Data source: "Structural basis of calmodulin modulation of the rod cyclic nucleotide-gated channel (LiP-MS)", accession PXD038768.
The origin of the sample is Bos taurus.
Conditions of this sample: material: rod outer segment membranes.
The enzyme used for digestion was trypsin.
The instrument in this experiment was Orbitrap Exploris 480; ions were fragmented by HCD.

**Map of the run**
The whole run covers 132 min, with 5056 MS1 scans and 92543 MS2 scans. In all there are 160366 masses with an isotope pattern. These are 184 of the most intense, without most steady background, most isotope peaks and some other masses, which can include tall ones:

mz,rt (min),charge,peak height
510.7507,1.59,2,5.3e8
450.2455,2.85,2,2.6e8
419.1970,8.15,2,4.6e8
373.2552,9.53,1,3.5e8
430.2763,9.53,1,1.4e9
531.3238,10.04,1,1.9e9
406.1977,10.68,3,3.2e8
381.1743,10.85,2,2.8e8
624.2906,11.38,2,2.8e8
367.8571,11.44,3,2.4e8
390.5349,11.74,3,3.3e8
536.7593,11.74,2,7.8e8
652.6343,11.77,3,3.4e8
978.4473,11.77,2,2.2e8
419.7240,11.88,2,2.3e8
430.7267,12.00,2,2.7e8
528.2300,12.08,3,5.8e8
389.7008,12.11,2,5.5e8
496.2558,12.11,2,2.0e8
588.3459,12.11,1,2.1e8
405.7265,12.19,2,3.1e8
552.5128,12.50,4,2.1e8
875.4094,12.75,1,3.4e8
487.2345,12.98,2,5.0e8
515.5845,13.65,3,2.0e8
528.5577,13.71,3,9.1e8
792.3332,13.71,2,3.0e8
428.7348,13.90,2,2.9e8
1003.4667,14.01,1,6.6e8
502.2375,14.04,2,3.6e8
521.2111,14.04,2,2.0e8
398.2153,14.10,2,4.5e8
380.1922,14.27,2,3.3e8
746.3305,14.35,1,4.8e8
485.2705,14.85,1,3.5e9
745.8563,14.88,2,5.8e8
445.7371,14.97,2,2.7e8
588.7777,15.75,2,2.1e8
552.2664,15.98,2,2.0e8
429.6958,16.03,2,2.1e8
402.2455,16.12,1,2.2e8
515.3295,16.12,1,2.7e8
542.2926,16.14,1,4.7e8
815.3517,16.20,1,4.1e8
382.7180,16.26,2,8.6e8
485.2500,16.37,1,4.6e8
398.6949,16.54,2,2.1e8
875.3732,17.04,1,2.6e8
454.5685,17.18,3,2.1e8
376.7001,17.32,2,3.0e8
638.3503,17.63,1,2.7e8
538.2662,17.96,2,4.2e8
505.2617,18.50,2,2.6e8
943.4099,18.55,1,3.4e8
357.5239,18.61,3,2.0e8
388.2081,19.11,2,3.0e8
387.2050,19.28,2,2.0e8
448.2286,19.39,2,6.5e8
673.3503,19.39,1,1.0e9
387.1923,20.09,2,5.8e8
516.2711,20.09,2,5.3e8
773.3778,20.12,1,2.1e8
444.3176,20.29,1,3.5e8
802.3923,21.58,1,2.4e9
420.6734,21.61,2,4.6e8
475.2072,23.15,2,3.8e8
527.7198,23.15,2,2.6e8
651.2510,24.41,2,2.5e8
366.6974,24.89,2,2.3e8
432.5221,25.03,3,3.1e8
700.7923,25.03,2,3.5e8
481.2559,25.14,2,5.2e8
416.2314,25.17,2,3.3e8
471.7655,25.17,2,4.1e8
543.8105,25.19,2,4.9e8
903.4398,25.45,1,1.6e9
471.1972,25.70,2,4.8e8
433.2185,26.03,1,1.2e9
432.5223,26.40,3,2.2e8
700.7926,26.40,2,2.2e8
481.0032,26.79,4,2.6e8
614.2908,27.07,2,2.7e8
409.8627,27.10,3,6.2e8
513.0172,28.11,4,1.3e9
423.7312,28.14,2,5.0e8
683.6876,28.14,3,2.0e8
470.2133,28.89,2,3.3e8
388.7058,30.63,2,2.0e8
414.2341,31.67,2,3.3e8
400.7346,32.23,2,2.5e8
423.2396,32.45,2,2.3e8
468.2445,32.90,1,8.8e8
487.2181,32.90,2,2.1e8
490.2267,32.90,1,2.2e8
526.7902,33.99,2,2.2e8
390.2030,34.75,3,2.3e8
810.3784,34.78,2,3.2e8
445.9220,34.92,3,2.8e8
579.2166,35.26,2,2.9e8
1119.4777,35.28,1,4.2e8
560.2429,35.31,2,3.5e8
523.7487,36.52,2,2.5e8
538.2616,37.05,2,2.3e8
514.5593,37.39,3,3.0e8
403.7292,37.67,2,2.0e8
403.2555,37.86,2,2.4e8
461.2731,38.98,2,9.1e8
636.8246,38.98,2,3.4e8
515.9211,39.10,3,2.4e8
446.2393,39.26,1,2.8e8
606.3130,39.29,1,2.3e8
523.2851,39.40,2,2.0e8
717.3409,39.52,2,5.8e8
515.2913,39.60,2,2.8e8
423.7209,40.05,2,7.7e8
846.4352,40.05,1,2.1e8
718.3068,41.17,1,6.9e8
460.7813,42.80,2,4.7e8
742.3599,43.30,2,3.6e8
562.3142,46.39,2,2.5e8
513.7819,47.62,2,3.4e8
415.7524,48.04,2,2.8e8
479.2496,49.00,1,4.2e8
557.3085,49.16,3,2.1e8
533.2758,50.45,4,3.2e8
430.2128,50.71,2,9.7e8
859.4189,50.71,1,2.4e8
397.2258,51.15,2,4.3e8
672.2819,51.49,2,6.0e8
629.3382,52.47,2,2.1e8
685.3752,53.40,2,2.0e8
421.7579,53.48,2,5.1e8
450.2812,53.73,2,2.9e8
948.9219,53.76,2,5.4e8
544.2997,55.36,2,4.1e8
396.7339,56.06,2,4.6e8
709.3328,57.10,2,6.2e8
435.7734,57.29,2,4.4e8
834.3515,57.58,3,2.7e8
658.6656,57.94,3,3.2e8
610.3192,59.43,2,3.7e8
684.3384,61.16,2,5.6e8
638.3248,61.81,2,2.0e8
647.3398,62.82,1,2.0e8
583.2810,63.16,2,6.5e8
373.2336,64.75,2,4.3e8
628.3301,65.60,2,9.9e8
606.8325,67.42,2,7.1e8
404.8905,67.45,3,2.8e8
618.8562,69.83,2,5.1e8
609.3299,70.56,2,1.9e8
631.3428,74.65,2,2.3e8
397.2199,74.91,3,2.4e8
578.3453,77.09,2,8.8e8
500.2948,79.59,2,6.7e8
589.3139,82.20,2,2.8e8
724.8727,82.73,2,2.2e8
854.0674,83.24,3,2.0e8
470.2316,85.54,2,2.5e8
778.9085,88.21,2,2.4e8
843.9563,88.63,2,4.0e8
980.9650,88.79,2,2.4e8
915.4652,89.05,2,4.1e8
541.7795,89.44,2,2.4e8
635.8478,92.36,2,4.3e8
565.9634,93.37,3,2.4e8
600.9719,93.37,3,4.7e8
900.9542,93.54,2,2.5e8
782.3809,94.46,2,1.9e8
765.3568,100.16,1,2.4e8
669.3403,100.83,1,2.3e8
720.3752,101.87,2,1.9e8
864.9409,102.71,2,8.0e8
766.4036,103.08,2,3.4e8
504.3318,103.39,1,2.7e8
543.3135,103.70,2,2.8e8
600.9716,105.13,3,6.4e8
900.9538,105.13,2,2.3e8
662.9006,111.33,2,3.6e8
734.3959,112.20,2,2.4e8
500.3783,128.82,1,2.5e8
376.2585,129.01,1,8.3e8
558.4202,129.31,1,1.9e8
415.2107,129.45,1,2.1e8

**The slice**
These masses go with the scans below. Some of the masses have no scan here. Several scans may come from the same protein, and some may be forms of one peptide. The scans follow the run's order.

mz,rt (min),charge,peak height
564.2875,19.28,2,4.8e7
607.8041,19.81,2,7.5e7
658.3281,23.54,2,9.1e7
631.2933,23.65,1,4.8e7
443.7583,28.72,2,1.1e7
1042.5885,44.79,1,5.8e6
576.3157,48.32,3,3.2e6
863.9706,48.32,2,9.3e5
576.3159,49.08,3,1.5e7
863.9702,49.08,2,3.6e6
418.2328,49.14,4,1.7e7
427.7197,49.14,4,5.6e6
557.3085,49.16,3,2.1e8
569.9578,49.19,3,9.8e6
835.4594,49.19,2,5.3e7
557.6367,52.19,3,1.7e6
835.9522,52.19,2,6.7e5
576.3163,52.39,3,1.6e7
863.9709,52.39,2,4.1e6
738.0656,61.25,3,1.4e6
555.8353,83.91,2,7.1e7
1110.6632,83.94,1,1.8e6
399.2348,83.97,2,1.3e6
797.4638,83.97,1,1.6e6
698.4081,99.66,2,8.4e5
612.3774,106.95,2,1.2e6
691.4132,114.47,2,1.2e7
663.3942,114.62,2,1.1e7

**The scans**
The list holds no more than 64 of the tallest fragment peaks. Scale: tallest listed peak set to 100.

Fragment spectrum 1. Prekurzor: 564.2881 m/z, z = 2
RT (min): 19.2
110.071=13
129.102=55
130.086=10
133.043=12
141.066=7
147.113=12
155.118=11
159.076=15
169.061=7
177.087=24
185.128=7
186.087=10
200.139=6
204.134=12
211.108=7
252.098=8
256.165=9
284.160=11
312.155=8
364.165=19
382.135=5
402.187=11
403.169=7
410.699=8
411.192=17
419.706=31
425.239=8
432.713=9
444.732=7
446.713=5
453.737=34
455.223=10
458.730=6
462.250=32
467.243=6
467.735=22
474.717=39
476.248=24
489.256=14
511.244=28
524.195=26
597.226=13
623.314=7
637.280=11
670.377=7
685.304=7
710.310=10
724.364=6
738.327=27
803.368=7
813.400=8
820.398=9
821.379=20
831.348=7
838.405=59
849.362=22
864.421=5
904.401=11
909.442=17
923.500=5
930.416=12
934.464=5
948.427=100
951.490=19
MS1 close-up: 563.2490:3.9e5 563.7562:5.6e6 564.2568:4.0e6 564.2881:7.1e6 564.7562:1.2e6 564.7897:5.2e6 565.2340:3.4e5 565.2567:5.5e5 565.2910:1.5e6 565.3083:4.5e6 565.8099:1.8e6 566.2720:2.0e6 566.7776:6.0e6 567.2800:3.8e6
Top hit: IKHEDTNLAS
How sure: uncertain, 50%
Close rivals: LKHEDTNLAS, outside chance, 10%
The sequence fits with Ile and with Leu.
Source protein: S-arrestin (SAG, P08168) (or a close relative), if the peptide is right
Identified fragments for the leading candidate:
838.405: b7
419.706: b7++
177.087: y2
476.248: b8++
467.735: b8-NH3++
821.379: b7-NH3
951.490: b8
411.192: b7-NH3++
159.076: y2-H2O
110.071: H immonium
820.398: b7-H2O
410.699: b7-H2O++
623.314: b5
724.364: b6
467.243: b8-H2O++
382.135: internal-HED
934.464: b8-NH3
923.500: a8

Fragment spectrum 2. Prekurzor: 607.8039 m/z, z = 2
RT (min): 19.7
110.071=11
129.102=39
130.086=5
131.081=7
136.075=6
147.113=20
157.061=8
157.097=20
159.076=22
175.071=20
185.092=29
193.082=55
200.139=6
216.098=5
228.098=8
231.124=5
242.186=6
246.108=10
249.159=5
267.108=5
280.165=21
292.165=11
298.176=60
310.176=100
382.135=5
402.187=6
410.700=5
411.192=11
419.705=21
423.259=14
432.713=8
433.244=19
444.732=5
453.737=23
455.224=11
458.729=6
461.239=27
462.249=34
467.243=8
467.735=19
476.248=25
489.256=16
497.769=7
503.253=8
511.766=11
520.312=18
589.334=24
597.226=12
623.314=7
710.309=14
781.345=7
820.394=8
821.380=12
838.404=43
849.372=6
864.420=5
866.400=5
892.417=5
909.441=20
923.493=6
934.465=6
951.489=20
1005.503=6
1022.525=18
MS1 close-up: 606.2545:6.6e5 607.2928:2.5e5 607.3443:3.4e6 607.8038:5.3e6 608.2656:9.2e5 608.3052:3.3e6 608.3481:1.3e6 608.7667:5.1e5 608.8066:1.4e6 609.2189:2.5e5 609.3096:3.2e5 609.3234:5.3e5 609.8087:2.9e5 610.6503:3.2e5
Top hit: IKHEDTNLASS
How sure: favoured, 80%
Close rivals: LKHEDTNLASS, outside chance, 20%
The sequence fits with Ile and with Leu.
Source protein: S-arrestin (SAG, P08168) (or a close relative)
Identified fragments for the leading candidate:
193.082: y2
838.404: b7
476.248: b8++
419.705: b7++
175.071: y2-H2O
951.489: b8
467.735: b8-NH3++
1022.525: b9
821.380: b7-NH3
110.071: H immonium
411.192: b7-NH3++
511.766: b9++
246.108: y3-H2O
503.253: b9-NH3++
467.243: b8-H2O++
820.394: b7-H2O
623.314: b5
923.493: a8
934.465: b8-NH3
1005.503: b9-NH3
242.186: b2
382.135: internal-HED
410.700: b7-H2O++

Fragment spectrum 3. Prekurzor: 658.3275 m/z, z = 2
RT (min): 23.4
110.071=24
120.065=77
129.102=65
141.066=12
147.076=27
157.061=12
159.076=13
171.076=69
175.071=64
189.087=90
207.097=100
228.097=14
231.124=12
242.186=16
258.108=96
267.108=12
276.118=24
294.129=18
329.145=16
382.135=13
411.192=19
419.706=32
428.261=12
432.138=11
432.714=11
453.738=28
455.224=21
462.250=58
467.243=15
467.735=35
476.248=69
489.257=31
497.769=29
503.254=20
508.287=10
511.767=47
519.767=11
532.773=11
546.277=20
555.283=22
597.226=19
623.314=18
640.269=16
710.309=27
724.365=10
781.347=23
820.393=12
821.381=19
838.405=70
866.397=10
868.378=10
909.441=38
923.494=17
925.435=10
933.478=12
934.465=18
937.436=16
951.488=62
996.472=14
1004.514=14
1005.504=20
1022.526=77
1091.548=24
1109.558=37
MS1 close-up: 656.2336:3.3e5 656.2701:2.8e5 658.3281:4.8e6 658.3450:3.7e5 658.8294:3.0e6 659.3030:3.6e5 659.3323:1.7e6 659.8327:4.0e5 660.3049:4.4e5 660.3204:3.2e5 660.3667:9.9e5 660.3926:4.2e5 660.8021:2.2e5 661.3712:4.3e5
Top hit: IKHEDTNLASST
How sure: favoured, 80%
Close rivals: LKHEDTNLASST, outside chance, 20%
The sequence fits with Ile and with Leu.
Source protein: S-arrestin (SAG, P08168) (or a close relative)
Identified fragments for the leading candidate:
207.097: y2
189.087: y2-H2O
120.065: y1
1022.526: b9
838.405: b7
476.248: b8++
175.071: internal-SS
951.488: b8
511.767: b9++
1109.558: b10
467.735: b8-NH3++
419.706: b7++
147.076: internal-SS-CO
276.118: y3-H2O
110.071: H immonium
1091.548: b10-H2O
555.283: b10++
1005.504: b9-NH3
503.254: b9-NH3++
546.277: b10-H2O++
821.381: b7-NH3
411.192: b7-NH3++
294.129: y3
623.314: b5
934.465: b8-NH3
923.494: a8
242.186: b2
467.243: b8-H2O++
1004.514: b9-H2O
382.135: internal-HED
159.076: internal-AS
267.108: internal-HE
141.066: internal-AS-H2O
157.061: internal-SS-H2O
820.393: b7-H2O
933.478: b8-H2O
724.365: b6
508.287: b4

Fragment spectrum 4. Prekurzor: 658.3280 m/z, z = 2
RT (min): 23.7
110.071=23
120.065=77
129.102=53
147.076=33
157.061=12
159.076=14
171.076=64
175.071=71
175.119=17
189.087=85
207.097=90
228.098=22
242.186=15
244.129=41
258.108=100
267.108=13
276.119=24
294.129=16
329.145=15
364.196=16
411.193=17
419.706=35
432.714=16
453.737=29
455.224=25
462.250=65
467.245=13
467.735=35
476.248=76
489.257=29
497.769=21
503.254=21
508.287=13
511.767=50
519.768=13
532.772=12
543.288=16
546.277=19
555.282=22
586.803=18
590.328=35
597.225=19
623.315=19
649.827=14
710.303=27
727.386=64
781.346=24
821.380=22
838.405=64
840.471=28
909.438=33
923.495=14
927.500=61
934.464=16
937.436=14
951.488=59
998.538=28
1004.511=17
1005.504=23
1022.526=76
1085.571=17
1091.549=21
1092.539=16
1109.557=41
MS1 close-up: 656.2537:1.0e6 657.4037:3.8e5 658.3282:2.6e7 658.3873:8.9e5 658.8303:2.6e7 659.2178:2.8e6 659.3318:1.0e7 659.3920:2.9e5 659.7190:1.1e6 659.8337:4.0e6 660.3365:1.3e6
Top hit: IKHEDTNLASST
How sure: favoured, 80%
Close rivals: LKHEDTNLASST, outside chance, 20%
The sequence fits with Ile and with Leu.
Source protein: S-arrestin (SAG, P08168) (or a close relative)
Identified fragments for the leading candidate:
207.097: y2
189.087: y2-H2O
120.065: y1
1022.526: b9
476.248: b8++
175.071: internal-SS
838.405: b7
951.488: b8
511.767: b9++
1109.557: b10
467.735: b8-NH3++
419.706: b7++
147.076: internal-SS-CO
276.119: y3-H2O
110.071: H immonium
1005.504: b9-NH3
821.380: b7-NH3
555.282: b10++
1091.549: b10-H2O
503.254: b9-NH3++
546.277: b10-H2O++
623.315: b5
411.193: b7-NH3++
1004.511: b9-H2O
934.464: b8-NH3
1092.539: b10-NH3
294.129: y3
242.186: b2
159.076: internal-AS
923.495: a8
267.108: internal-HE
508.287: b4
467.245: b8-H2O++
157.061: internal-SS-H2O

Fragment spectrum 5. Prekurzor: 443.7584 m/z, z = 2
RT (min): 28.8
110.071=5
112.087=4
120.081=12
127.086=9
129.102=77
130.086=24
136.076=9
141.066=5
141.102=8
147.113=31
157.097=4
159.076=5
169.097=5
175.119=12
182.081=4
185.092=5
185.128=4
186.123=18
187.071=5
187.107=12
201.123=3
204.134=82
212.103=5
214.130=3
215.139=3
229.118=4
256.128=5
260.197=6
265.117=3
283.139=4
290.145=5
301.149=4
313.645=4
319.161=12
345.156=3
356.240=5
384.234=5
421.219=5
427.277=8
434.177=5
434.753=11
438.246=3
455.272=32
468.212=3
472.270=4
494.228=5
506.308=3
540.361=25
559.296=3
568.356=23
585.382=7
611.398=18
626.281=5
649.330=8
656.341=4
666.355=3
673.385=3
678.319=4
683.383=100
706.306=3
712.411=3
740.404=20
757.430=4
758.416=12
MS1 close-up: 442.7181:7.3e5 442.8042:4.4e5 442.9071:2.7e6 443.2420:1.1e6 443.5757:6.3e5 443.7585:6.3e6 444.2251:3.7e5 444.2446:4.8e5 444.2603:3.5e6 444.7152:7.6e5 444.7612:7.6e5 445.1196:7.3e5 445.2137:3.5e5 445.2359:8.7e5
Top hit: [Carbamidomethyl]-RGIALDGK
How sure: uncertain, 55%
Close rivals: [Carbamidomethyl]-RGLALDGK, outside chance, 15%
The sequence fits with Ile and with Leu.
Source protein: S-arrestin (SAG, P08168) (or a close relative), if the peptide is right
Identified fragments for the leading candidate:
683.383: b6
204.134: y2
129.102: y1-H2O
455.272: b4
147.113: y1
540.361: a5
130.086: y1-NH3
568.356: b5
740.404: b7
186.123: y2-H2O
319.161: y3
187.107: y2-NH3
434.753: p-H2O++
427.277: a4
384.234: b3
356.240: a3
229.118: internal-LD
112.087: R-NH3 immonium
301.149: y3-H2O
185.128: internal-IA
214.130: b1
201.123: internal-LD-CO
666.355: b6-NH3
438.246: b4-NH3
712.411: a7
673.385: y7

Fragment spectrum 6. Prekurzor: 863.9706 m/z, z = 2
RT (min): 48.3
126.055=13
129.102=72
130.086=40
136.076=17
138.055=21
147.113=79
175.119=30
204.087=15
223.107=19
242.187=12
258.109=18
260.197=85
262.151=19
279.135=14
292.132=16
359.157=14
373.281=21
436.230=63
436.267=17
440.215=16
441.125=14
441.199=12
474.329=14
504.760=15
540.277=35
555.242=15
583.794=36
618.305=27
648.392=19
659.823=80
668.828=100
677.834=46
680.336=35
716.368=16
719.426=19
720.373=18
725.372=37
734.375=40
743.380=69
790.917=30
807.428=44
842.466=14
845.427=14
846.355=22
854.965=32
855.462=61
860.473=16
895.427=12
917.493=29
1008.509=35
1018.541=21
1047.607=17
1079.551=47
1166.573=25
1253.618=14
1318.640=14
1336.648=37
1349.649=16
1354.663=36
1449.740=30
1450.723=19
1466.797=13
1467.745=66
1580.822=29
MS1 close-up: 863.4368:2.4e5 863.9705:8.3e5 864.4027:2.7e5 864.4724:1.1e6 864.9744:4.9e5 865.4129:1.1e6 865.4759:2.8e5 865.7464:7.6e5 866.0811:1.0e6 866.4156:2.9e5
Top hit: IKH[Carbamidomethyl]EDTNLASSTIIK
How sure: probable, 90%
Source protein: S-arrestin (SAG, P08168)
Identified fragments:
668.828: b12-H2O++
260.197: y2
147.113: y1
129.102: y1-H2O
743.380: y13++
1467.745: b13
855.462: p-NH3++
1079.551: b9
677.834: b12++
807.428: y14++
130.086: y1-NH3
734.375: b13++
725.372: b13-H2O++
1336.648: b12-H2O
1354.663: b12
583.794: b10++
680.336: b5
1008.509: b8
540.277: b9++
854.965: p-H2O++
790.917: b14++
1449.740: b13-H2O
1580.822: b14
618.305: b11-H2O++
1166.573: b10
373.281: y3
648.392: y6
719.426: y7
1450.723: b13-NH3
1047.607: y10
436.267: b3
504.760: b8++
1253.618: b11
474.329: y4
242.187: b2
895.427: b7

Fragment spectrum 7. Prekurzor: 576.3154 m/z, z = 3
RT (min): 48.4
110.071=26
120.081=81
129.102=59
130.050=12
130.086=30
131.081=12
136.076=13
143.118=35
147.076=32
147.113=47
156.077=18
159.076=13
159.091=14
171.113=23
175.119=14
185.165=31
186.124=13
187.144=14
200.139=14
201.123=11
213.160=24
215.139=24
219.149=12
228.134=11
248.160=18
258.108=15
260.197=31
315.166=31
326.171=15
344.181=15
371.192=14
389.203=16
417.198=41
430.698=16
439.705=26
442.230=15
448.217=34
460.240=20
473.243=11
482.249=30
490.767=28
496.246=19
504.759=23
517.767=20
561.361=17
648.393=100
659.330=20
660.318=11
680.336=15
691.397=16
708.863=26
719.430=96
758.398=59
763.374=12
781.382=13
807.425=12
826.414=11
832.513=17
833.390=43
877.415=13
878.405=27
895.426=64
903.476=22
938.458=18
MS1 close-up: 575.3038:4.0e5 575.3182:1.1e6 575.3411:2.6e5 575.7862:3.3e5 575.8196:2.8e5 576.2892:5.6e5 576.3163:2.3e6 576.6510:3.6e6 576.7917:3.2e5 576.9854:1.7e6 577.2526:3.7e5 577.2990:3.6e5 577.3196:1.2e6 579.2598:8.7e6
Top hit: [Carbamidomethyl]-IKHEDTNLASSTIIK
How sure: uncertain, 40%
Close rivals: IKH[Carbamidomethyl]EDTNLASSTIIK, outside chance, 20%
Too few site-determining ions to place the modification firmly.
Source protein: S-arrestin (SAG, P08168), if the peptide is right
Identified fragments for the leading candidate:
648.393: y6
719.430: y7
895.426: b7
129.102: y1-H2O
147.113: y1
143.118: a1
448.217: b7++
260.197: y2
130.086: y1-NH3
878.405: b7-NH3
439.705: b7-NH3++
110.071: H immonium
215.139: internal-TI
504.759: b8++
171.113: b1
496.246: b8-NH3++
561.361: y5
832.513: y8
389.203: internal-SSTI
680.336: b5
200.139: internal-NL-CO
187.144: y3++
159.076: internal-AS
781.382: b6
877.415: b7-H2O
763.374: b6-H2O
131.081: internal-AS-CO
228.134: internal-NL

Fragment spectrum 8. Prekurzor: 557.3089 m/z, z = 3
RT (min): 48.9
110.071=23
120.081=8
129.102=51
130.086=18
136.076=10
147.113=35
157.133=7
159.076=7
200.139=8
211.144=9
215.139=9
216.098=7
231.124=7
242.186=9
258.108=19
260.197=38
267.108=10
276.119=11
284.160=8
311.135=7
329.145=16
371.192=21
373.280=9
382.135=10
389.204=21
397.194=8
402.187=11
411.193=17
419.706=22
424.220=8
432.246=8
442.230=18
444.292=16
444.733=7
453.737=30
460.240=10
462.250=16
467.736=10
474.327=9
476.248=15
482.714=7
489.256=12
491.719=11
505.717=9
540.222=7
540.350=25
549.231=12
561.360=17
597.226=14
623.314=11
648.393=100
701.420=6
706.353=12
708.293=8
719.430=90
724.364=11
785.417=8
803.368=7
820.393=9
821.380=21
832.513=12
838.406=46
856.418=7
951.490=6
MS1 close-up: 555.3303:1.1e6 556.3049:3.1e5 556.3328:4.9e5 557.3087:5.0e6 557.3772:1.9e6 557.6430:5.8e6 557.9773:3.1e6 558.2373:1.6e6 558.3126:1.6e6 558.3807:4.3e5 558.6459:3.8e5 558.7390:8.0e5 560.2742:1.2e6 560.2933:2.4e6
Compared with scan 6, this peptide measures about 57.02 Da lighter. The peaks in common include that scan's b2, y1, y2, y3, y4, y6 and y7. Shifted by that mass, divided by the ion's charge: that scan's b5 to 623.314, b7 to 838.406, b8 to 951.490, b8++ to 476.248.
Top hit: IKHEDTNLASSTIIK
How sure: secure, 99%
Source protein: S-arrestin (SAG, P08168)
Identified fragments:
648.393: y6
719.430: y7
129.102: y1-H2O
838.406: b7
260.197: y2
147.113: y1
110.071: H immonium
419.706: b7++
821.380: b7-NH3
389.204: internal-SSTI
258.108: internal-SST-H2O
130.086: y1-NH3
561.360: y5
411.193: b7-NH3++
476.248: b8++
832.513: y8
706.353: b6-H2O
724.364: b6
276.119: internal-SST
623.314: b5
467.736: b8-NH3++
382.135: internal-HED
267.108: internal-HE
474.327: y4
215.139: internal-TI
820.393: b7-H2O
242.186: b2
373.280: y3
216.098: internal-TN
159.076: internal-AS
951.490: b8
701.420: y7-H2O

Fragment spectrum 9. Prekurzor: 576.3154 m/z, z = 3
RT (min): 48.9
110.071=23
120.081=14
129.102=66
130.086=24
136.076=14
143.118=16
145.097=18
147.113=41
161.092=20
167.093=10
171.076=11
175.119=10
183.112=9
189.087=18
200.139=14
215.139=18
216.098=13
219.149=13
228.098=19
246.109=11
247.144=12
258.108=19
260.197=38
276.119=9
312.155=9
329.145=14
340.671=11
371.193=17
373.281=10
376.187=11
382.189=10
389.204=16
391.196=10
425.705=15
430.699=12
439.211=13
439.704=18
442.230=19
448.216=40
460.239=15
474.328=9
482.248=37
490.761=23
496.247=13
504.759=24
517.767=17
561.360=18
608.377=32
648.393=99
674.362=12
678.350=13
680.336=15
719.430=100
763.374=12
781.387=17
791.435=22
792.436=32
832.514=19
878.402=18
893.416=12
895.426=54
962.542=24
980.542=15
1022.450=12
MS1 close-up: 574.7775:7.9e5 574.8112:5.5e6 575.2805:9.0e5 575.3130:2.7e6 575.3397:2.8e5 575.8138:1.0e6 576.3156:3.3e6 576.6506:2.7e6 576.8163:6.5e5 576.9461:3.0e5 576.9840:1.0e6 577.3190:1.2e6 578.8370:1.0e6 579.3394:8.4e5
Same neutral mass as scan 6, at another charge. A modification may sit on another residue here, which would move the fragments between the two sites. Shared peaks include that scan's b7, b8++, y1, y2, y3, y4, y6 and y7.
Top hit: [Carbamidomethyl]-IKHEDTNLASSTIIK
How sure: uncertain, 50%
Close rivals: IKH[Carbamidomethyl]EDTNLASSTIIK, outside chance, 15%
Too few site-determining ions to place the modification firmly.
Source protein: S-arrestin (SAG, P08168), if the peptide is right
Identified fragments for the leading candidate:
719.430: y7
648.393: y6
129.102: y1-H2O
895.426: b7
147.113: y1
448.216: b7++
260.197: y2
504.759: b8++
130.086: y1-NH3
110.071: H immonium
161.092: internal-ST-CO
832.514: y8
228.098: internal-ASS-H2O
258.108: internal-SST-H2O
439.704: b7-NH3++
561.360: y5
189.087: internal-ST
215.139: internal-TI
878.402: b7-NH3
781.387: b6
389.204: internal-SSTI
143.118: a1
680.336: b5
216.098: internal-TN
496.247: b8-NH3++
439.211: b7-H2O++
763.374: b6-H2O
246.109: internal-ASS
340.671: b5++
171.076: internal-ST-H2O
382.189: b6-H2O++
391.196: b6++
373.281: y3
276.119: internal-SST
474.328: y4

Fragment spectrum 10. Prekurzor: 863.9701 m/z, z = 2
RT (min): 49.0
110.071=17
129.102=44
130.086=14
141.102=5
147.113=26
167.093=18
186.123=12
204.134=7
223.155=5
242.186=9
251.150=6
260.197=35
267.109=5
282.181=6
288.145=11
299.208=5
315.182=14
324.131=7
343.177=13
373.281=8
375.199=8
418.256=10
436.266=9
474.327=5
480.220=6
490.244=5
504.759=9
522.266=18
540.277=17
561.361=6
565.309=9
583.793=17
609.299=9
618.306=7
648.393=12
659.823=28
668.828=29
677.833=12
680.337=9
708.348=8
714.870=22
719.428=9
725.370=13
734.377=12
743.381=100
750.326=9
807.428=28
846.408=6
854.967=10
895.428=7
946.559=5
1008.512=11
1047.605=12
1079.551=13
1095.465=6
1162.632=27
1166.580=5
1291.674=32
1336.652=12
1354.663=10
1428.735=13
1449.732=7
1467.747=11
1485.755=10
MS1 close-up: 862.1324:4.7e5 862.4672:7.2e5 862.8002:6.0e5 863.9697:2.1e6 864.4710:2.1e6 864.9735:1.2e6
Top hit: IK[Carbamidomethyl]HEDTNLASSTIIK
How sure: outside chance, 35%
Close rivals: IKH[Carbamidomethyl]EDTNLASSTIIK, outside chance, 20%; [Carbamidomethyl]-IKHEDTNLASSTIIK, outside chance, 20%
Too few site-determining ions to place the modification firmly.
Source protein: S-arrestin (SAG, P08168), if the peptide is right
Identified fragments for the leading candidate:
129.102: y1-H2O
260.197: y2
1291.674: y12
668.828: b12-H2O++
807.428: y14++
1162.632: y11
147.113: y1
714.870: y13++
110.071: H immonium
540.277: b9++
583.793: b10++
130.086: y1-NH3
725.370: b13-H2O++
1428.735: y13
1079.551: b9
734.377: b13++
1047.605: y10
1336.652: b12-H2O
648.393: y6
677.833: b12++
1467.747: b13
1008.512: b8
854.967: p-H2O++
1354.663: b12
418.256: b3-H2O
680.337: b5
242.186: y2-H2O
565.309: b4
719.428: y7
436.266: b3
504.759: b8++
373.281: y3
895.428: b7
618.306: b11-H2O++
1449.732: b13-H2O
561.361: y5
282.181: b2-NH3
474.327: y4
267.109: internal-HE
946.559: y9
1166.580: b10
299.208: b2

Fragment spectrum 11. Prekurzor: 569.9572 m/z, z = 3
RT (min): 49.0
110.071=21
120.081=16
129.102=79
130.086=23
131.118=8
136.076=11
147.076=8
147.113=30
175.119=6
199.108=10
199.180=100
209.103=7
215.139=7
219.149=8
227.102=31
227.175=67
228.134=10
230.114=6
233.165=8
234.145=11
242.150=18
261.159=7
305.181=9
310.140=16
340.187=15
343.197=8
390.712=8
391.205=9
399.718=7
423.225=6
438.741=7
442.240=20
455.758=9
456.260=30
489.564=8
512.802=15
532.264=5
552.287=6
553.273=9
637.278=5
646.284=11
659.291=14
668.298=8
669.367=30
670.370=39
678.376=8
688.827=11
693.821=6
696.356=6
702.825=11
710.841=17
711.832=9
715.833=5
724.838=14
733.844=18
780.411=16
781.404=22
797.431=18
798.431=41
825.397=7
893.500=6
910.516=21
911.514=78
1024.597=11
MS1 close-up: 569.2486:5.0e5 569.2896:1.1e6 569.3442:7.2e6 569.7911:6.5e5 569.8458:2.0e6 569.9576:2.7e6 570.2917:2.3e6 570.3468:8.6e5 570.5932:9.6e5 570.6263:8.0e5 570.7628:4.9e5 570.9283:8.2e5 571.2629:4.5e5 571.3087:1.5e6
Top hit: IKHEDTNLASSTIIK plus a calcium ion in place of two protons (+37.947 Da), site not determined
How sure: uncertain, 40%
Source protein: S-arrestin (SAG, P08168), if the peptide is right
Identified fragments:
129.102: y1-H2O
147.113: y1
130.086: y1-NH3
110.071: H immonium
733.844: y13++
724.838: b13++
659.291: b12-H2O++
668.298: b12++
489.564: y13+++
532.264: y14+++
715.833: b13-H2O++

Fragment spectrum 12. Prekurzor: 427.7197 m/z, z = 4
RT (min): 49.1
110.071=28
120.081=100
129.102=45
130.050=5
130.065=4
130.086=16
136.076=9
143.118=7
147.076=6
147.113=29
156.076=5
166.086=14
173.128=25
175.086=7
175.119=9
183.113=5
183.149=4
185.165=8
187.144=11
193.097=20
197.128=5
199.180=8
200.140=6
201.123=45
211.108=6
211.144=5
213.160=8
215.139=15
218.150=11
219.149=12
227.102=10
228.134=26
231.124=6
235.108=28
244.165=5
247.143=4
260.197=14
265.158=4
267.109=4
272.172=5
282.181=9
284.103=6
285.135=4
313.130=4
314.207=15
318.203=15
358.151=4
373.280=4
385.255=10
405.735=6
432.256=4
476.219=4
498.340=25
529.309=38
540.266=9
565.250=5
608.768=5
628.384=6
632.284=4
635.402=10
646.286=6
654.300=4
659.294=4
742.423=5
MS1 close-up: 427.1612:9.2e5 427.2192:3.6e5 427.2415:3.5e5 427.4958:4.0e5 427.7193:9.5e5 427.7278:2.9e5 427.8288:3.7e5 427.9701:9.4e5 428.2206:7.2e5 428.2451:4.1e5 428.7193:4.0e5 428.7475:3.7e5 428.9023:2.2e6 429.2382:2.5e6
Top hit: unknown

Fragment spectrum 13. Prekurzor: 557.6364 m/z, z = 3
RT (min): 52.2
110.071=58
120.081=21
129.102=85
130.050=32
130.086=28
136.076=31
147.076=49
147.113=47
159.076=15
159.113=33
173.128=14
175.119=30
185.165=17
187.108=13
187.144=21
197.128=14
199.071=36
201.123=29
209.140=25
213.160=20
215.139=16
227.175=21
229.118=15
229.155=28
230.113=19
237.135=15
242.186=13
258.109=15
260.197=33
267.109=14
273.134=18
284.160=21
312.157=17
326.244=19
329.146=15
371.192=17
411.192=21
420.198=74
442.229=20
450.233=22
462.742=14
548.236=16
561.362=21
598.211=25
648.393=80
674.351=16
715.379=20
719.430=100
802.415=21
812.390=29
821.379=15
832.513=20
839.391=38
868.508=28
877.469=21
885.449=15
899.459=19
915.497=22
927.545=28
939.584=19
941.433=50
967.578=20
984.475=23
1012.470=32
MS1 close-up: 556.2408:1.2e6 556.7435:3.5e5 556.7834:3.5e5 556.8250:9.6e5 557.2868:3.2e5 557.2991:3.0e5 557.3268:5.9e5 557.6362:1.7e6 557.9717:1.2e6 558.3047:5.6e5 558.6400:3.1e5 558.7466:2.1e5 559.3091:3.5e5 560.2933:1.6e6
Against scan 8, this peptide measures about 0.98 Da heavier. Shared peaks include scan 8's b2, y1, y2, y5, y6, y7 and y8. Moved by the same mass, divided by the ion's charge: that scan's b7 to 839.391, b7++ to 420.198.
Top hit: IKHEDTN[Deamidated]LASSTIIK
How sure: probable, 95%
Source protein: S-arrestin (SAG, P08168)
Identified fragments:
719.430: y7
129.102: y1-H2O
648.393: y6
420.198: b7++
110.071: H immonium
147.113: y1
839.391: b7
260.197: y2
229.155: y4-NH3++
130.086: y1-NH3
411.192: b7-H2O++
187.144: y3++
561.362: y5
832.513: y8
312.157: b5++
821.379: b7-H2O
242.186: b2

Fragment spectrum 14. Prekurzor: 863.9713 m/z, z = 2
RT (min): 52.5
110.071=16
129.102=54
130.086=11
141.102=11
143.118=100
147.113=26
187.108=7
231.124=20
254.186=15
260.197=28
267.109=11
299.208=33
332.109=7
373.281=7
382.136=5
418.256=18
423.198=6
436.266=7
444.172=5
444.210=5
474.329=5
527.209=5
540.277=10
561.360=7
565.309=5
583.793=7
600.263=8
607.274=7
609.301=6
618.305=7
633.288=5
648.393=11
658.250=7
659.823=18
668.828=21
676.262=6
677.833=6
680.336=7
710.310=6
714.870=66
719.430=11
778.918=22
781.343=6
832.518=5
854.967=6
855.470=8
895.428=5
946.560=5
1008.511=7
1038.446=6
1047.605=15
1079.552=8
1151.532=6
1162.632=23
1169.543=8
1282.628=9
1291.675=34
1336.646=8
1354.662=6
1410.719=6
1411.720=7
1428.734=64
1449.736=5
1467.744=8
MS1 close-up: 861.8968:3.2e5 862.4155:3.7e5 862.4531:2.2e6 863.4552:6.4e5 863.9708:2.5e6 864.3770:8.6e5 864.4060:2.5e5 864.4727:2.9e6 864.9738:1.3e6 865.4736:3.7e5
The same precursor as scan 6, but 4 min later. A modification may sit on another residue here, which would move the fragments between the two sites. The peaks in common include that scan's b13, y1, y2, y3, y4, y6, y7 and y10.
Top hit: [Carbamidomethyl]-IKHEDTNLASSTIIK
How sure: favoured, 75%
Source protein: S-arrestin (SAG, P08168), if the peptide is right
Identified fragments:
143.118: a1
714.870: y13++
1428.734: y13
129.102: y1-H2O
1291.675: y12
299.208: b2
260.197: y2
147.113: y1
1162.632: y11
778.918: y14++
668.828: b12-H2O++
418.256: b3-H2O
110.071: H immonium
1047.605: y10
267.109: internal-HE
648.393: y6
130.086: y1-NH3
719.430: y7
540.277: b9++
1079.552: b9
855.470: p-H2O++ iso1
1467.744: b13
1336.646: b12-H2O
373.281: y3
583.793: b10++
680.336: b5
436.266: b3
1008.511: b8
1411.720: y13-H2O iso1
561.360: y5
618.305: b11-H2O++
677.833: b12++
1410.719: y13-H2O
1354.662: b12
854.967: p-H2O++
444.210: internal-DTNL
565.309: b4
474.329: y4
946.560: y9
895.428: b7
382.136: internal-HED
832.518: y8
1449.736: b13-H2O

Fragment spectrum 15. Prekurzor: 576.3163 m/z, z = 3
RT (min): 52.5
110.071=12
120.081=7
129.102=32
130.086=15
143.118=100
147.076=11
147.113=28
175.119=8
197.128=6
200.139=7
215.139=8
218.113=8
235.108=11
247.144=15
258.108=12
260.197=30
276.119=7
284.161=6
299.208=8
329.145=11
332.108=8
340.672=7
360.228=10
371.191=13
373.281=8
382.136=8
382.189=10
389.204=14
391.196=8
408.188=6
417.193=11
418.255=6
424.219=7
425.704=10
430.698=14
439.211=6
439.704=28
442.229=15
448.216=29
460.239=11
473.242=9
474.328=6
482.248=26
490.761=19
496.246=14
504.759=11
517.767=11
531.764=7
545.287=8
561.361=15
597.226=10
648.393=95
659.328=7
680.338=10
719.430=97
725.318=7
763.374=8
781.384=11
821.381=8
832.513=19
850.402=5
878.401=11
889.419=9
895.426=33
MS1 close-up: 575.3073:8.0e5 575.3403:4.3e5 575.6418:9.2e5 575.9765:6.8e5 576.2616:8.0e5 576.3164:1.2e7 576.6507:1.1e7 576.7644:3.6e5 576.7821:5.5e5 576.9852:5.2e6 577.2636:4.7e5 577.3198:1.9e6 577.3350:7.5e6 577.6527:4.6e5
Same neutral mass as scan 6, in a different charge state, but 4 min later. A modification may sit on another residue here, which would move the fragments between the two sites. Shared peaks include scan 6's b7, b8++, y1, y2, y3, y4, y6 and y7.
Top hit: [Carbamidomethyl]-IKHEDTNLASSTIIK
How sure: uncertain, 50%
Close rivals: IKH[Carbamidomethyl]EDTNLASSTIIK, outside chance, 10%; IK[Carbamidomethyl]HEDTNLASSTIIK, outside chance, 10%
Too few site-determining ions to place the modification firmly.
Source protein: S-arrestin (SAG, P08168), if the peptide is right
Identified fragments for the leading candidate:
143.118: a1
719.430: y7
648.393: y6
895.426: b7
129.102: y1-H2O
260.197: y2
448.216: b7++
439.704: b7-NH3++
147.113: y1
832.513: y8
130.086: y1-NH3
561.361: y5
496.246: b8-NH3++
389.204: internal-SSTI
110.071: H immonium
258.108: internal-SST-H2O
504.759: b8++
878.401: b7-NH3
781.384: b6
382.189: b6-H2O++
680.338: b5
215.139: internal-TI
391.196: b6++
299.208: b2
373.281: y3
382.136: internal-HED
763.374: b6-H2O
340.672: b5++
531.764: b9-NH3++
276.119: internal-SST
474.328: y4
197.128: internal-TI-H2O
418.255: b3-H2O
439.211: b7-H2O++

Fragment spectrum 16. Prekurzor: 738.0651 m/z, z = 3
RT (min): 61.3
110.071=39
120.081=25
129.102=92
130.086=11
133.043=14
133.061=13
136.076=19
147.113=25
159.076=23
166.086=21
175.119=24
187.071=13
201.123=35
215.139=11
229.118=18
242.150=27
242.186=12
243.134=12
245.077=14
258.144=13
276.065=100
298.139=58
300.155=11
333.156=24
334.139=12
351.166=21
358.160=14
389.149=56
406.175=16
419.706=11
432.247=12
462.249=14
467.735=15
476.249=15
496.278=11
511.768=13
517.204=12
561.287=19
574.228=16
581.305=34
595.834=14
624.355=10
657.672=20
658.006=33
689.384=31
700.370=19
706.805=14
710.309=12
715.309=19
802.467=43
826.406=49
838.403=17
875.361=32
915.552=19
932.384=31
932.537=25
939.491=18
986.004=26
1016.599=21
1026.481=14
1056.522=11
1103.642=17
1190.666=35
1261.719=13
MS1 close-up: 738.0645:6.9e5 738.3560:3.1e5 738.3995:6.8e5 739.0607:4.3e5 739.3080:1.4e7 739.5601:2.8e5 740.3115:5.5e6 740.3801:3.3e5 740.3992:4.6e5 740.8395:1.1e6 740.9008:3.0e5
Compared with scan 6, the neutral mass is about 485.25 Da heavier. Shared peaks include that scan's b2 and y1. Moved by the same mass, divided by the ion's charge: that scan's y13++ to 986.004 (y18++ here).
Top hit: IKHEDTNLASSTIIKEGIDK
How sure: secure, 99%
Source protein: S-arrestin (SAG, P08168)
Identified fragments:
129.102: y1-H2O
802.467: y7
110.071: H immonium
1190.666: y11
658.006: y18+++ iso1
689.384: y6
986.004: y18++
147.113: y1
1016.599: y9
657.672: y18+++
700.370: y19+++
561.287: y5
915.552: y8
838.403: b7
1103.642: y10
476.249: b8++
467.735: b8-NH3++
595.834: y11++
511.768: b9++
242.186: b2
432.247: y4
130.086: y1-NH3
300.155: internal-EGI
419.706: b7++

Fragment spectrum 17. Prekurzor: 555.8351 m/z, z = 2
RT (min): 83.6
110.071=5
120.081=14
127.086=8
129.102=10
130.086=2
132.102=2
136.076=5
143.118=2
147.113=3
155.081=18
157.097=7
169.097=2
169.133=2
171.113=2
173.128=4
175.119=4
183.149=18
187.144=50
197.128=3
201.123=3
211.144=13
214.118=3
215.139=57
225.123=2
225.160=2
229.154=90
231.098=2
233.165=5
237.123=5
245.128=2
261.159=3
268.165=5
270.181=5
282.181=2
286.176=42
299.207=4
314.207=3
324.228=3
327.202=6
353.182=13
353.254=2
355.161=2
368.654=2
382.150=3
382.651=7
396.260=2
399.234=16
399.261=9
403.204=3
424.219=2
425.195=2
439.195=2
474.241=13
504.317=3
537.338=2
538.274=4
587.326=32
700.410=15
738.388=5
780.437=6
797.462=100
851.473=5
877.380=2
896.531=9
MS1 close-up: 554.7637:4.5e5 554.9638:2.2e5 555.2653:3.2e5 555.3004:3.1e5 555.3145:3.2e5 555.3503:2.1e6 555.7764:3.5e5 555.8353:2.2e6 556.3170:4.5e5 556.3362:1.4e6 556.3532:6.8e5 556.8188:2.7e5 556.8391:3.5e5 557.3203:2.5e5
Top hit: TLVPLLANNR
How sure: secure, 99%
Source protein: S-arrestin (SAG, P08168)
Identified fragments:
797.462: y7
215.139: b2
187.144: a2
587.326: y5
183.149: internal-PL-CO
399.234: y7++
700.410: y6
211.144: internal-PL
474.241: y4
896.531: y8
780.437: y7-NH3
175.119: y1
197.128: b2-H2O
314.207: b3
324.228: internal-PLL
403.204: y3

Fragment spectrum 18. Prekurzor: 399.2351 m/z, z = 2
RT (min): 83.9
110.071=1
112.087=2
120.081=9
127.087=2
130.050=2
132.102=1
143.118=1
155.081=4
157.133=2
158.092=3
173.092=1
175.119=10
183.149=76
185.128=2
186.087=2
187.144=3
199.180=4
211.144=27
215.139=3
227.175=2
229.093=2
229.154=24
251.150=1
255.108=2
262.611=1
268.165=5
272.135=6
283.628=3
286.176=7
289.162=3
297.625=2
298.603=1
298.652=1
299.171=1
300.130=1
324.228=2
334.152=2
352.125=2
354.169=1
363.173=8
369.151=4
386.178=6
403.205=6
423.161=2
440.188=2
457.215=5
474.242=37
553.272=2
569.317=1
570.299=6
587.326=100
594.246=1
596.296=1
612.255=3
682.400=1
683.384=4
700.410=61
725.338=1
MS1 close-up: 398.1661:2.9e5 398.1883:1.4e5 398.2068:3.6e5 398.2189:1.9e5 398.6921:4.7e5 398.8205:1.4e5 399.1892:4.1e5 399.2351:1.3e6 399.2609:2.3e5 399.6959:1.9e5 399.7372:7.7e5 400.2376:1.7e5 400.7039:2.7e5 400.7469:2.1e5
Against scan 17, the neutral mass is about 313.20 Da lighter. The peaks in common include scan 17's y1, y3, y4, y5 and y6.
Top hit: PLLANNR
How sure: secure, 99%
Source protein: S-arrestin (SAG, P08168)
Identified fragments:
587.326: y5
183.149: a2
700.410: y6
474.242: y4
211.144: b2
175.119: y1
570.299: y5-NH3
403.205: y3
272.135: y2-NH3
386.178: y3-NH3
457.215: y4-NH3
199.180: internal-LL-CO
683.384: y6-NH3
158.092: y1-NH3
289.162: y2
112.087: R-NH3 immonium
227.175: internal-LL
324.228: b3
186.087: internal-AN
157.133: internal-LA-CO
185.128: internal-LA
229.093: internal-NN
299.171: internal-LAN
300.130: internal-ANN

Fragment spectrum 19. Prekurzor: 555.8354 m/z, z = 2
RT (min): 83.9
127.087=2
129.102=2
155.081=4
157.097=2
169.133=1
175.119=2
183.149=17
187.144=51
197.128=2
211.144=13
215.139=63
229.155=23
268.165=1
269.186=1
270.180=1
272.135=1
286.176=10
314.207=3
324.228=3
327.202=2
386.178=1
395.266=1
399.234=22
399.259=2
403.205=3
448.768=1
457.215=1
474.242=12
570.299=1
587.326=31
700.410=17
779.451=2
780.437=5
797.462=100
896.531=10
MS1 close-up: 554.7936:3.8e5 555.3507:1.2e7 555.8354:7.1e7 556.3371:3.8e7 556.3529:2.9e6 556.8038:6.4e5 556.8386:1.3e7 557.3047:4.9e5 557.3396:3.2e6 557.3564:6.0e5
The same precursor as scan 17 and at about the same time. Recurring here: scan 17's y1, y3, y4, y5, y6, y7, y7++ and y8.
Top hit: TLVPLLANNR
How sure: secure, 99%
Source protein: S-arrestin (SAG, P08168)
Identified fragments:
797.462: y7
215.139: b2
187.144: a2
587.326: y5
399.234: y7++
183.149: internal-PL-CO
700.410: y6
211.144: internal-PL
474.242: y4
896.531: y8
780.437: y7-NH3
314.207: b3
403.205: y3
324.228: internal-PLL
175.119: y1
197.128: b2-H2O
448.768: y8++
395.266: internal-PLLA
457.215: y4-NH3
272.135: y2-NH3
570.299: y5-NH3
386.178: y3-NH3

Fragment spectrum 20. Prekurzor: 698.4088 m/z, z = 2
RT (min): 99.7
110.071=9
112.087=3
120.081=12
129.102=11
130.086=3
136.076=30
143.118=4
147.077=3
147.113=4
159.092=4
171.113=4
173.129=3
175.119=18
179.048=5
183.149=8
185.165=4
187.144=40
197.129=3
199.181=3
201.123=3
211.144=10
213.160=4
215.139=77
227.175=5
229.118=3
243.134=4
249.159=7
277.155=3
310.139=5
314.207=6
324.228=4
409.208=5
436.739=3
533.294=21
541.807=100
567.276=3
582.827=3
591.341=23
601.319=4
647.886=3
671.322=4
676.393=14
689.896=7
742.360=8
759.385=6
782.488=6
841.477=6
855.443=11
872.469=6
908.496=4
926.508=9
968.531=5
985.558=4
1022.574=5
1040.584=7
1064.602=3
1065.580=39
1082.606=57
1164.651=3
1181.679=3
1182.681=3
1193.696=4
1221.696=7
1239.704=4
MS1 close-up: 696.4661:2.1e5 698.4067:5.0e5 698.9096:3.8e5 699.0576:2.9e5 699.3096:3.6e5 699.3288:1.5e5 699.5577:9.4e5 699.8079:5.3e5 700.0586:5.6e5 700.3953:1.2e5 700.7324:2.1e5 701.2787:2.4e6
Compared with scan 19, this peptide measures about 285.15 Da heavier. Shared peaks include that scan's b2, b3 and y1. Moved by the same mass, divided by the ion's charge: scan 19's y4 to 759.385 (y6 here), y5 to 872.469 (y7 here), y6 to 985.558 (y8 here), y7 to 1082.606 (y9 here), y7++ to 541.807 (y9++ here).
Top hit: TLVPLLANNRER
How sure: secure, 99%
Source protein: S-arrestin (SAG, P08168)
Identified fragments:
541.807: y9++
215.139: b2
1082.606: y9
187.144: a2
1065.580: y9-NH3
591.341: y10++
533.294: y9-NH3++
175.119: y1
855.443: y7-NH3
211.144: internal-PL
183.149: internal-PL-CO
742.360: y6-NH3
689.896: p-NH3++
1221.696: b11
759.385: y6
872.469: y7
314.207: b3
968.531: y8-NH3
227.175: internal-LL
324.228: internal-PLL
985.558: y8
213.160: internal-LV
185.165: internal-LV-CO
671.322: y5-NH3
1193.696: a11
197.129: b2-H2O
1182.681: y10 iso1
582.827: y10-NH3++
1164.651: y10-NH3
199.181: internal-LL-CO
112.087: R-NH3 immonium
1064.602: y9-H2O
1181.679: y10
436.739: y7++
647.886: y11++

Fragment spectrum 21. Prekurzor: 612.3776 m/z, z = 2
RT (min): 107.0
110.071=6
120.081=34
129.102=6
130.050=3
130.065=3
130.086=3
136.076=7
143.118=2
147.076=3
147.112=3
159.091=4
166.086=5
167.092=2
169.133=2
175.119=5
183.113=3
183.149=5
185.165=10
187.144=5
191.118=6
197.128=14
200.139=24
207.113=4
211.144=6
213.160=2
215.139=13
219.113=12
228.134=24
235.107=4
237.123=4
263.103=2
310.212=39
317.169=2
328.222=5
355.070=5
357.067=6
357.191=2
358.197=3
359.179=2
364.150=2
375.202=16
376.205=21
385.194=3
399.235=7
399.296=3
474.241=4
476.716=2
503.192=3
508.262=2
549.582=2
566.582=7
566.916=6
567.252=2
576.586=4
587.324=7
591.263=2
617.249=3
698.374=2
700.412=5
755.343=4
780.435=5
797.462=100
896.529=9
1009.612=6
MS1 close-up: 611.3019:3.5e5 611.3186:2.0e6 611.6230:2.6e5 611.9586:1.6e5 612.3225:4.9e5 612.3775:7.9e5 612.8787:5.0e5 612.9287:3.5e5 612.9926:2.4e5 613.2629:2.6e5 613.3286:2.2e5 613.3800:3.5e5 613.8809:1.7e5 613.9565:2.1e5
Against scan 19, this peptide measures about 113.08 Da heavier. The peaks in common include scan 19's y1, y4, y5, y6, y7, y7++ and y8. Moved by the same mass: that scan's b2 to 328.222 (b3 here).
Top hit: LTLVPLLANNR
How sure: secure, 99%
Source protein: S-arrestin (SAG, P08168)
Identified fragments:
797.462: y7
310.212: b3-H2O
197.128: b2-H2O
215.139: b2
185.165: internal-LV-CO
896.529: y8
399.235: y7++
587.324: y5
211.144: internal-PL
1009.612: y9
175.119: y1
780.435: y7-NH3
328.222: b3
700.412: y6
187.144: a2
183.149: internal-PL-CO
474.241: y4
385.194: y3-H2O
213.160: internal-LV

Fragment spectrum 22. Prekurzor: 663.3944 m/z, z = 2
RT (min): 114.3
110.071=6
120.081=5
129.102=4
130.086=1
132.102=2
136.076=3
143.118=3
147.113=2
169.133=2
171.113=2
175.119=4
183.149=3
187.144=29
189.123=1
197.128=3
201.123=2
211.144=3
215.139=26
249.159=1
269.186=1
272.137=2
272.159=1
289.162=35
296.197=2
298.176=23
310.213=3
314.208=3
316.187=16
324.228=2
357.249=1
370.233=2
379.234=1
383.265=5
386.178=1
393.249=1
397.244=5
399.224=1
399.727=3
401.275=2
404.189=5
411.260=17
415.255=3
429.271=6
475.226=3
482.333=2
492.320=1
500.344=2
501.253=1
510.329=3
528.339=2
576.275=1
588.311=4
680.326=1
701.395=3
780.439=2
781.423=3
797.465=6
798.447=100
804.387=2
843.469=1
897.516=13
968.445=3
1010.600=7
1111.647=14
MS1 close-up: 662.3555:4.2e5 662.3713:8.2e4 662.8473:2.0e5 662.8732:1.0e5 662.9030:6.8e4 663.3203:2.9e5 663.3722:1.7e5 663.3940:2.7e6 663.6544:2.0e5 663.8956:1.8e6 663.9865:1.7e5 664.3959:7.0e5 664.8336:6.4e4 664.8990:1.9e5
Compared with scan 19, this peptide measures about 215.12 Da heavier. Shared peaks include scan 19's b2 and y1. Moved by the same mass: scan 19's y8 to 1111.647 (y10 here).
Top hit: TLTLVPLLAN[Deamidated]NR
How sure: secure, 99%
Source protein: S-arrestin (SAG, P08168)
Identified fragments:
798.447: y7
289.162: y2
187.144: a2
215.139: b2
298.176: b3-H2O
411.260: b4-H2O
316.187: b3
1111.647: y10
897.516: y8
1010.600: y9
429.271: b4
404.189: y3
588.311: y5
175.119: y1
781.423: y7-NH3
314.208: internal-TLV
399.727: y7++
510.329: b5-H2O
197.128: b2-H2O
211.144: internal-PL
475.226: y4
701.395: y6
183.149: internal-PL-CO
310.213: internal-LVP
401.275: a4
296.197: internal-TLV-H2O
528.339: b5
272.137: y2-NH3
324.228: internal-PLL
500.344: a5
386.178: y3-H2O

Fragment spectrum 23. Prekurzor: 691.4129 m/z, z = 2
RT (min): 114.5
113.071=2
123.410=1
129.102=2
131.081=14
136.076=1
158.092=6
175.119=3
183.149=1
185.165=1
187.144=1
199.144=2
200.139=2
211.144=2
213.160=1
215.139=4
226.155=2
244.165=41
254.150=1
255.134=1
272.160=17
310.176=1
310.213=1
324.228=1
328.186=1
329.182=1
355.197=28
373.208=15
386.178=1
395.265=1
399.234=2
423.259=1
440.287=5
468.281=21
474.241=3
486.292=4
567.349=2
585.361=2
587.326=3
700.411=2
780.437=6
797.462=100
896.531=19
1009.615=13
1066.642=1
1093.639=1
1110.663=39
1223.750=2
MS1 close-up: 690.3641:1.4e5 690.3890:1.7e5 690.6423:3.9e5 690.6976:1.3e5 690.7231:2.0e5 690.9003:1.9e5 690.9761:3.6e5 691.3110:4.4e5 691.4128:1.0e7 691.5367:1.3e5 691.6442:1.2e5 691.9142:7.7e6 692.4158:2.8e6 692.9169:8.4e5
Compared with scan 21, the neutral mass is about 158.07 Da heavier. Shared peaks include scan 21's y1, y4, y5, y6, y7, y7++, y8 and y9. Moved by the same mass: scan 21's b2 to 373.208 (b3 here), b3 to 486.292 (b4 here).
Top hit: [Carbamidomethyl]-TLTLVPLLANNR
How sure: uncertain, 55%
Source protein: S-arrestin (SAG, P08168), if the peptide is right
Identified fragments:
797.462: y7
244.165: a2
1110.663: y10
355.197: b3-H2O
468.281: b4-H2O
896.531: y8
272.160: b2
373.208: b3
131.081: a1
1009.615: y9
158.092: y1-NH3
780.437: y7-NH3
215.139: internal-LT
486.292: b4
474.241: y4
175.119: y1
587.326: y5
211.144: internal-PL
399.234: y7++
700.411: y6
1223.750: y11
585.361: b5
567.349: b5-H2O
187.144: internal-LT-CO
386.178: y3-NH3
213.160: internal-LV
254.150: b2-H2O
395.265: internal-PLLA
324.228: internal-PLL
1093.639: y10-NH3
310.213: internal-LVP
183.149: internal-PL-CO
185.165: internal-LV-CO

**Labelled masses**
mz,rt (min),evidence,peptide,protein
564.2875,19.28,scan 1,IKHEDTNLAS (uncertain),"SAG (or a close relative), if the peptide is right"
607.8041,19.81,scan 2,IKHEDTNLASS (I or L uncertain),SAG (or a close relative)
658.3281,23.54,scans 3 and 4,IKHEDTNLASST (I or L uncertain),SAG (or a close relative)
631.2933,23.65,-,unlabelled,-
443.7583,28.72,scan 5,[Carbamidomethyl]-RGIALDGK (uncertain),"SAG (or a close relative), if the peptide is right"
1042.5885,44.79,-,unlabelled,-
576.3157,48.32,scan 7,[Carbamidomethyl]-IKHEDTNLASSTIIK (only a guess),"SAG, if the peptide is right"
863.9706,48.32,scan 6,IKH[Carbamidomethyl]EDTNLASSTIIK,SAG
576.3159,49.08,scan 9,[Carbamidomethyl]-IKHEDTNLASSTIIK (uncertain),"SAG, if the peptide is right"
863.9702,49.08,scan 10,IK[Carbamidomethyl]HEDTNLASSTIIK (only a guess),"SAG, if the peptide is right"
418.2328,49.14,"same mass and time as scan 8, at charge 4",IKHEDTNLASSTIIK,SAG
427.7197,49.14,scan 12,unlabelled,-
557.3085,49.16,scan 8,IKHEDTNLASSTIIK,SAG
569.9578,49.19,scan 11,IKHEDTNLASSTIIK with a calcium ion in place of two protons (+37.947 Da); the site is not settled (only a guess),"SAG, if the peptide is right"
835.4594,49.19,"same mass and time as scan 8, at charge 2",IKHEDTNLASSTIIK,SAG
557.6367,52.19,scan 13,IKHEDTN[Deamidated]LASSTIIK,SAG
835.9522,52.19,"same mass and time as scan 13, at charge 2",IKHEDTN[Deamidated]LASSTIIK,SAG
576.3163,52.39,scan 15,[Carbamidomethyl]-IKHEDTNLASSTIIK (uncertain),"SAG, if the peptide is right"
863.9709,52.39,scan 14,[Carbamidomethyl]-IKHEDTNLASSTIIK (uncertain),"SAG, if the peptide is right"
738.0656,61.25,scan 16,IKHEDTNLASSTIIKEGIDK,SAG
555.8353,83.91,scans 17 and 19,TLVPLLANNR,SAG
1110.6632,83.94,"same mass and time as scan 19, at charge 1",TLVPLLANNR,SAG
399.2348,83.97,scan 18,PLLANNR,SAG
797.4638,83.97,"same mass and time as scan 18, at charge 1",PLLANNR,SAG
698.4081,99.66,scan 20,TLVPLLANNRER,SAG
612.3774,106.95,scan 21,LTLVPLLANNR,SAG
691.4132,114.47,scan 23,[Carbamidomethyl]-TLTLVPLLANNR (uncertain),"SAG, if the peptide is right"
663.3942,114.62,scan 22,TLTLVPLLAN[Deamidated]NR,SAG

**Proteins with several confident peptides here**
- Scans 2, 3, 4, 6, 8, 13, 16, 17, 18, 19, 20, 21 and 22: 9 peptides of S-arrestin (SAG, P08168). These scans cover residues 277-290 and 299-318 of its 404 residues. 2 of the peptides could also come from a close relative. Scans 1, 5, 7, 9, 10, 11, 14, 15 and 23 may belong here too.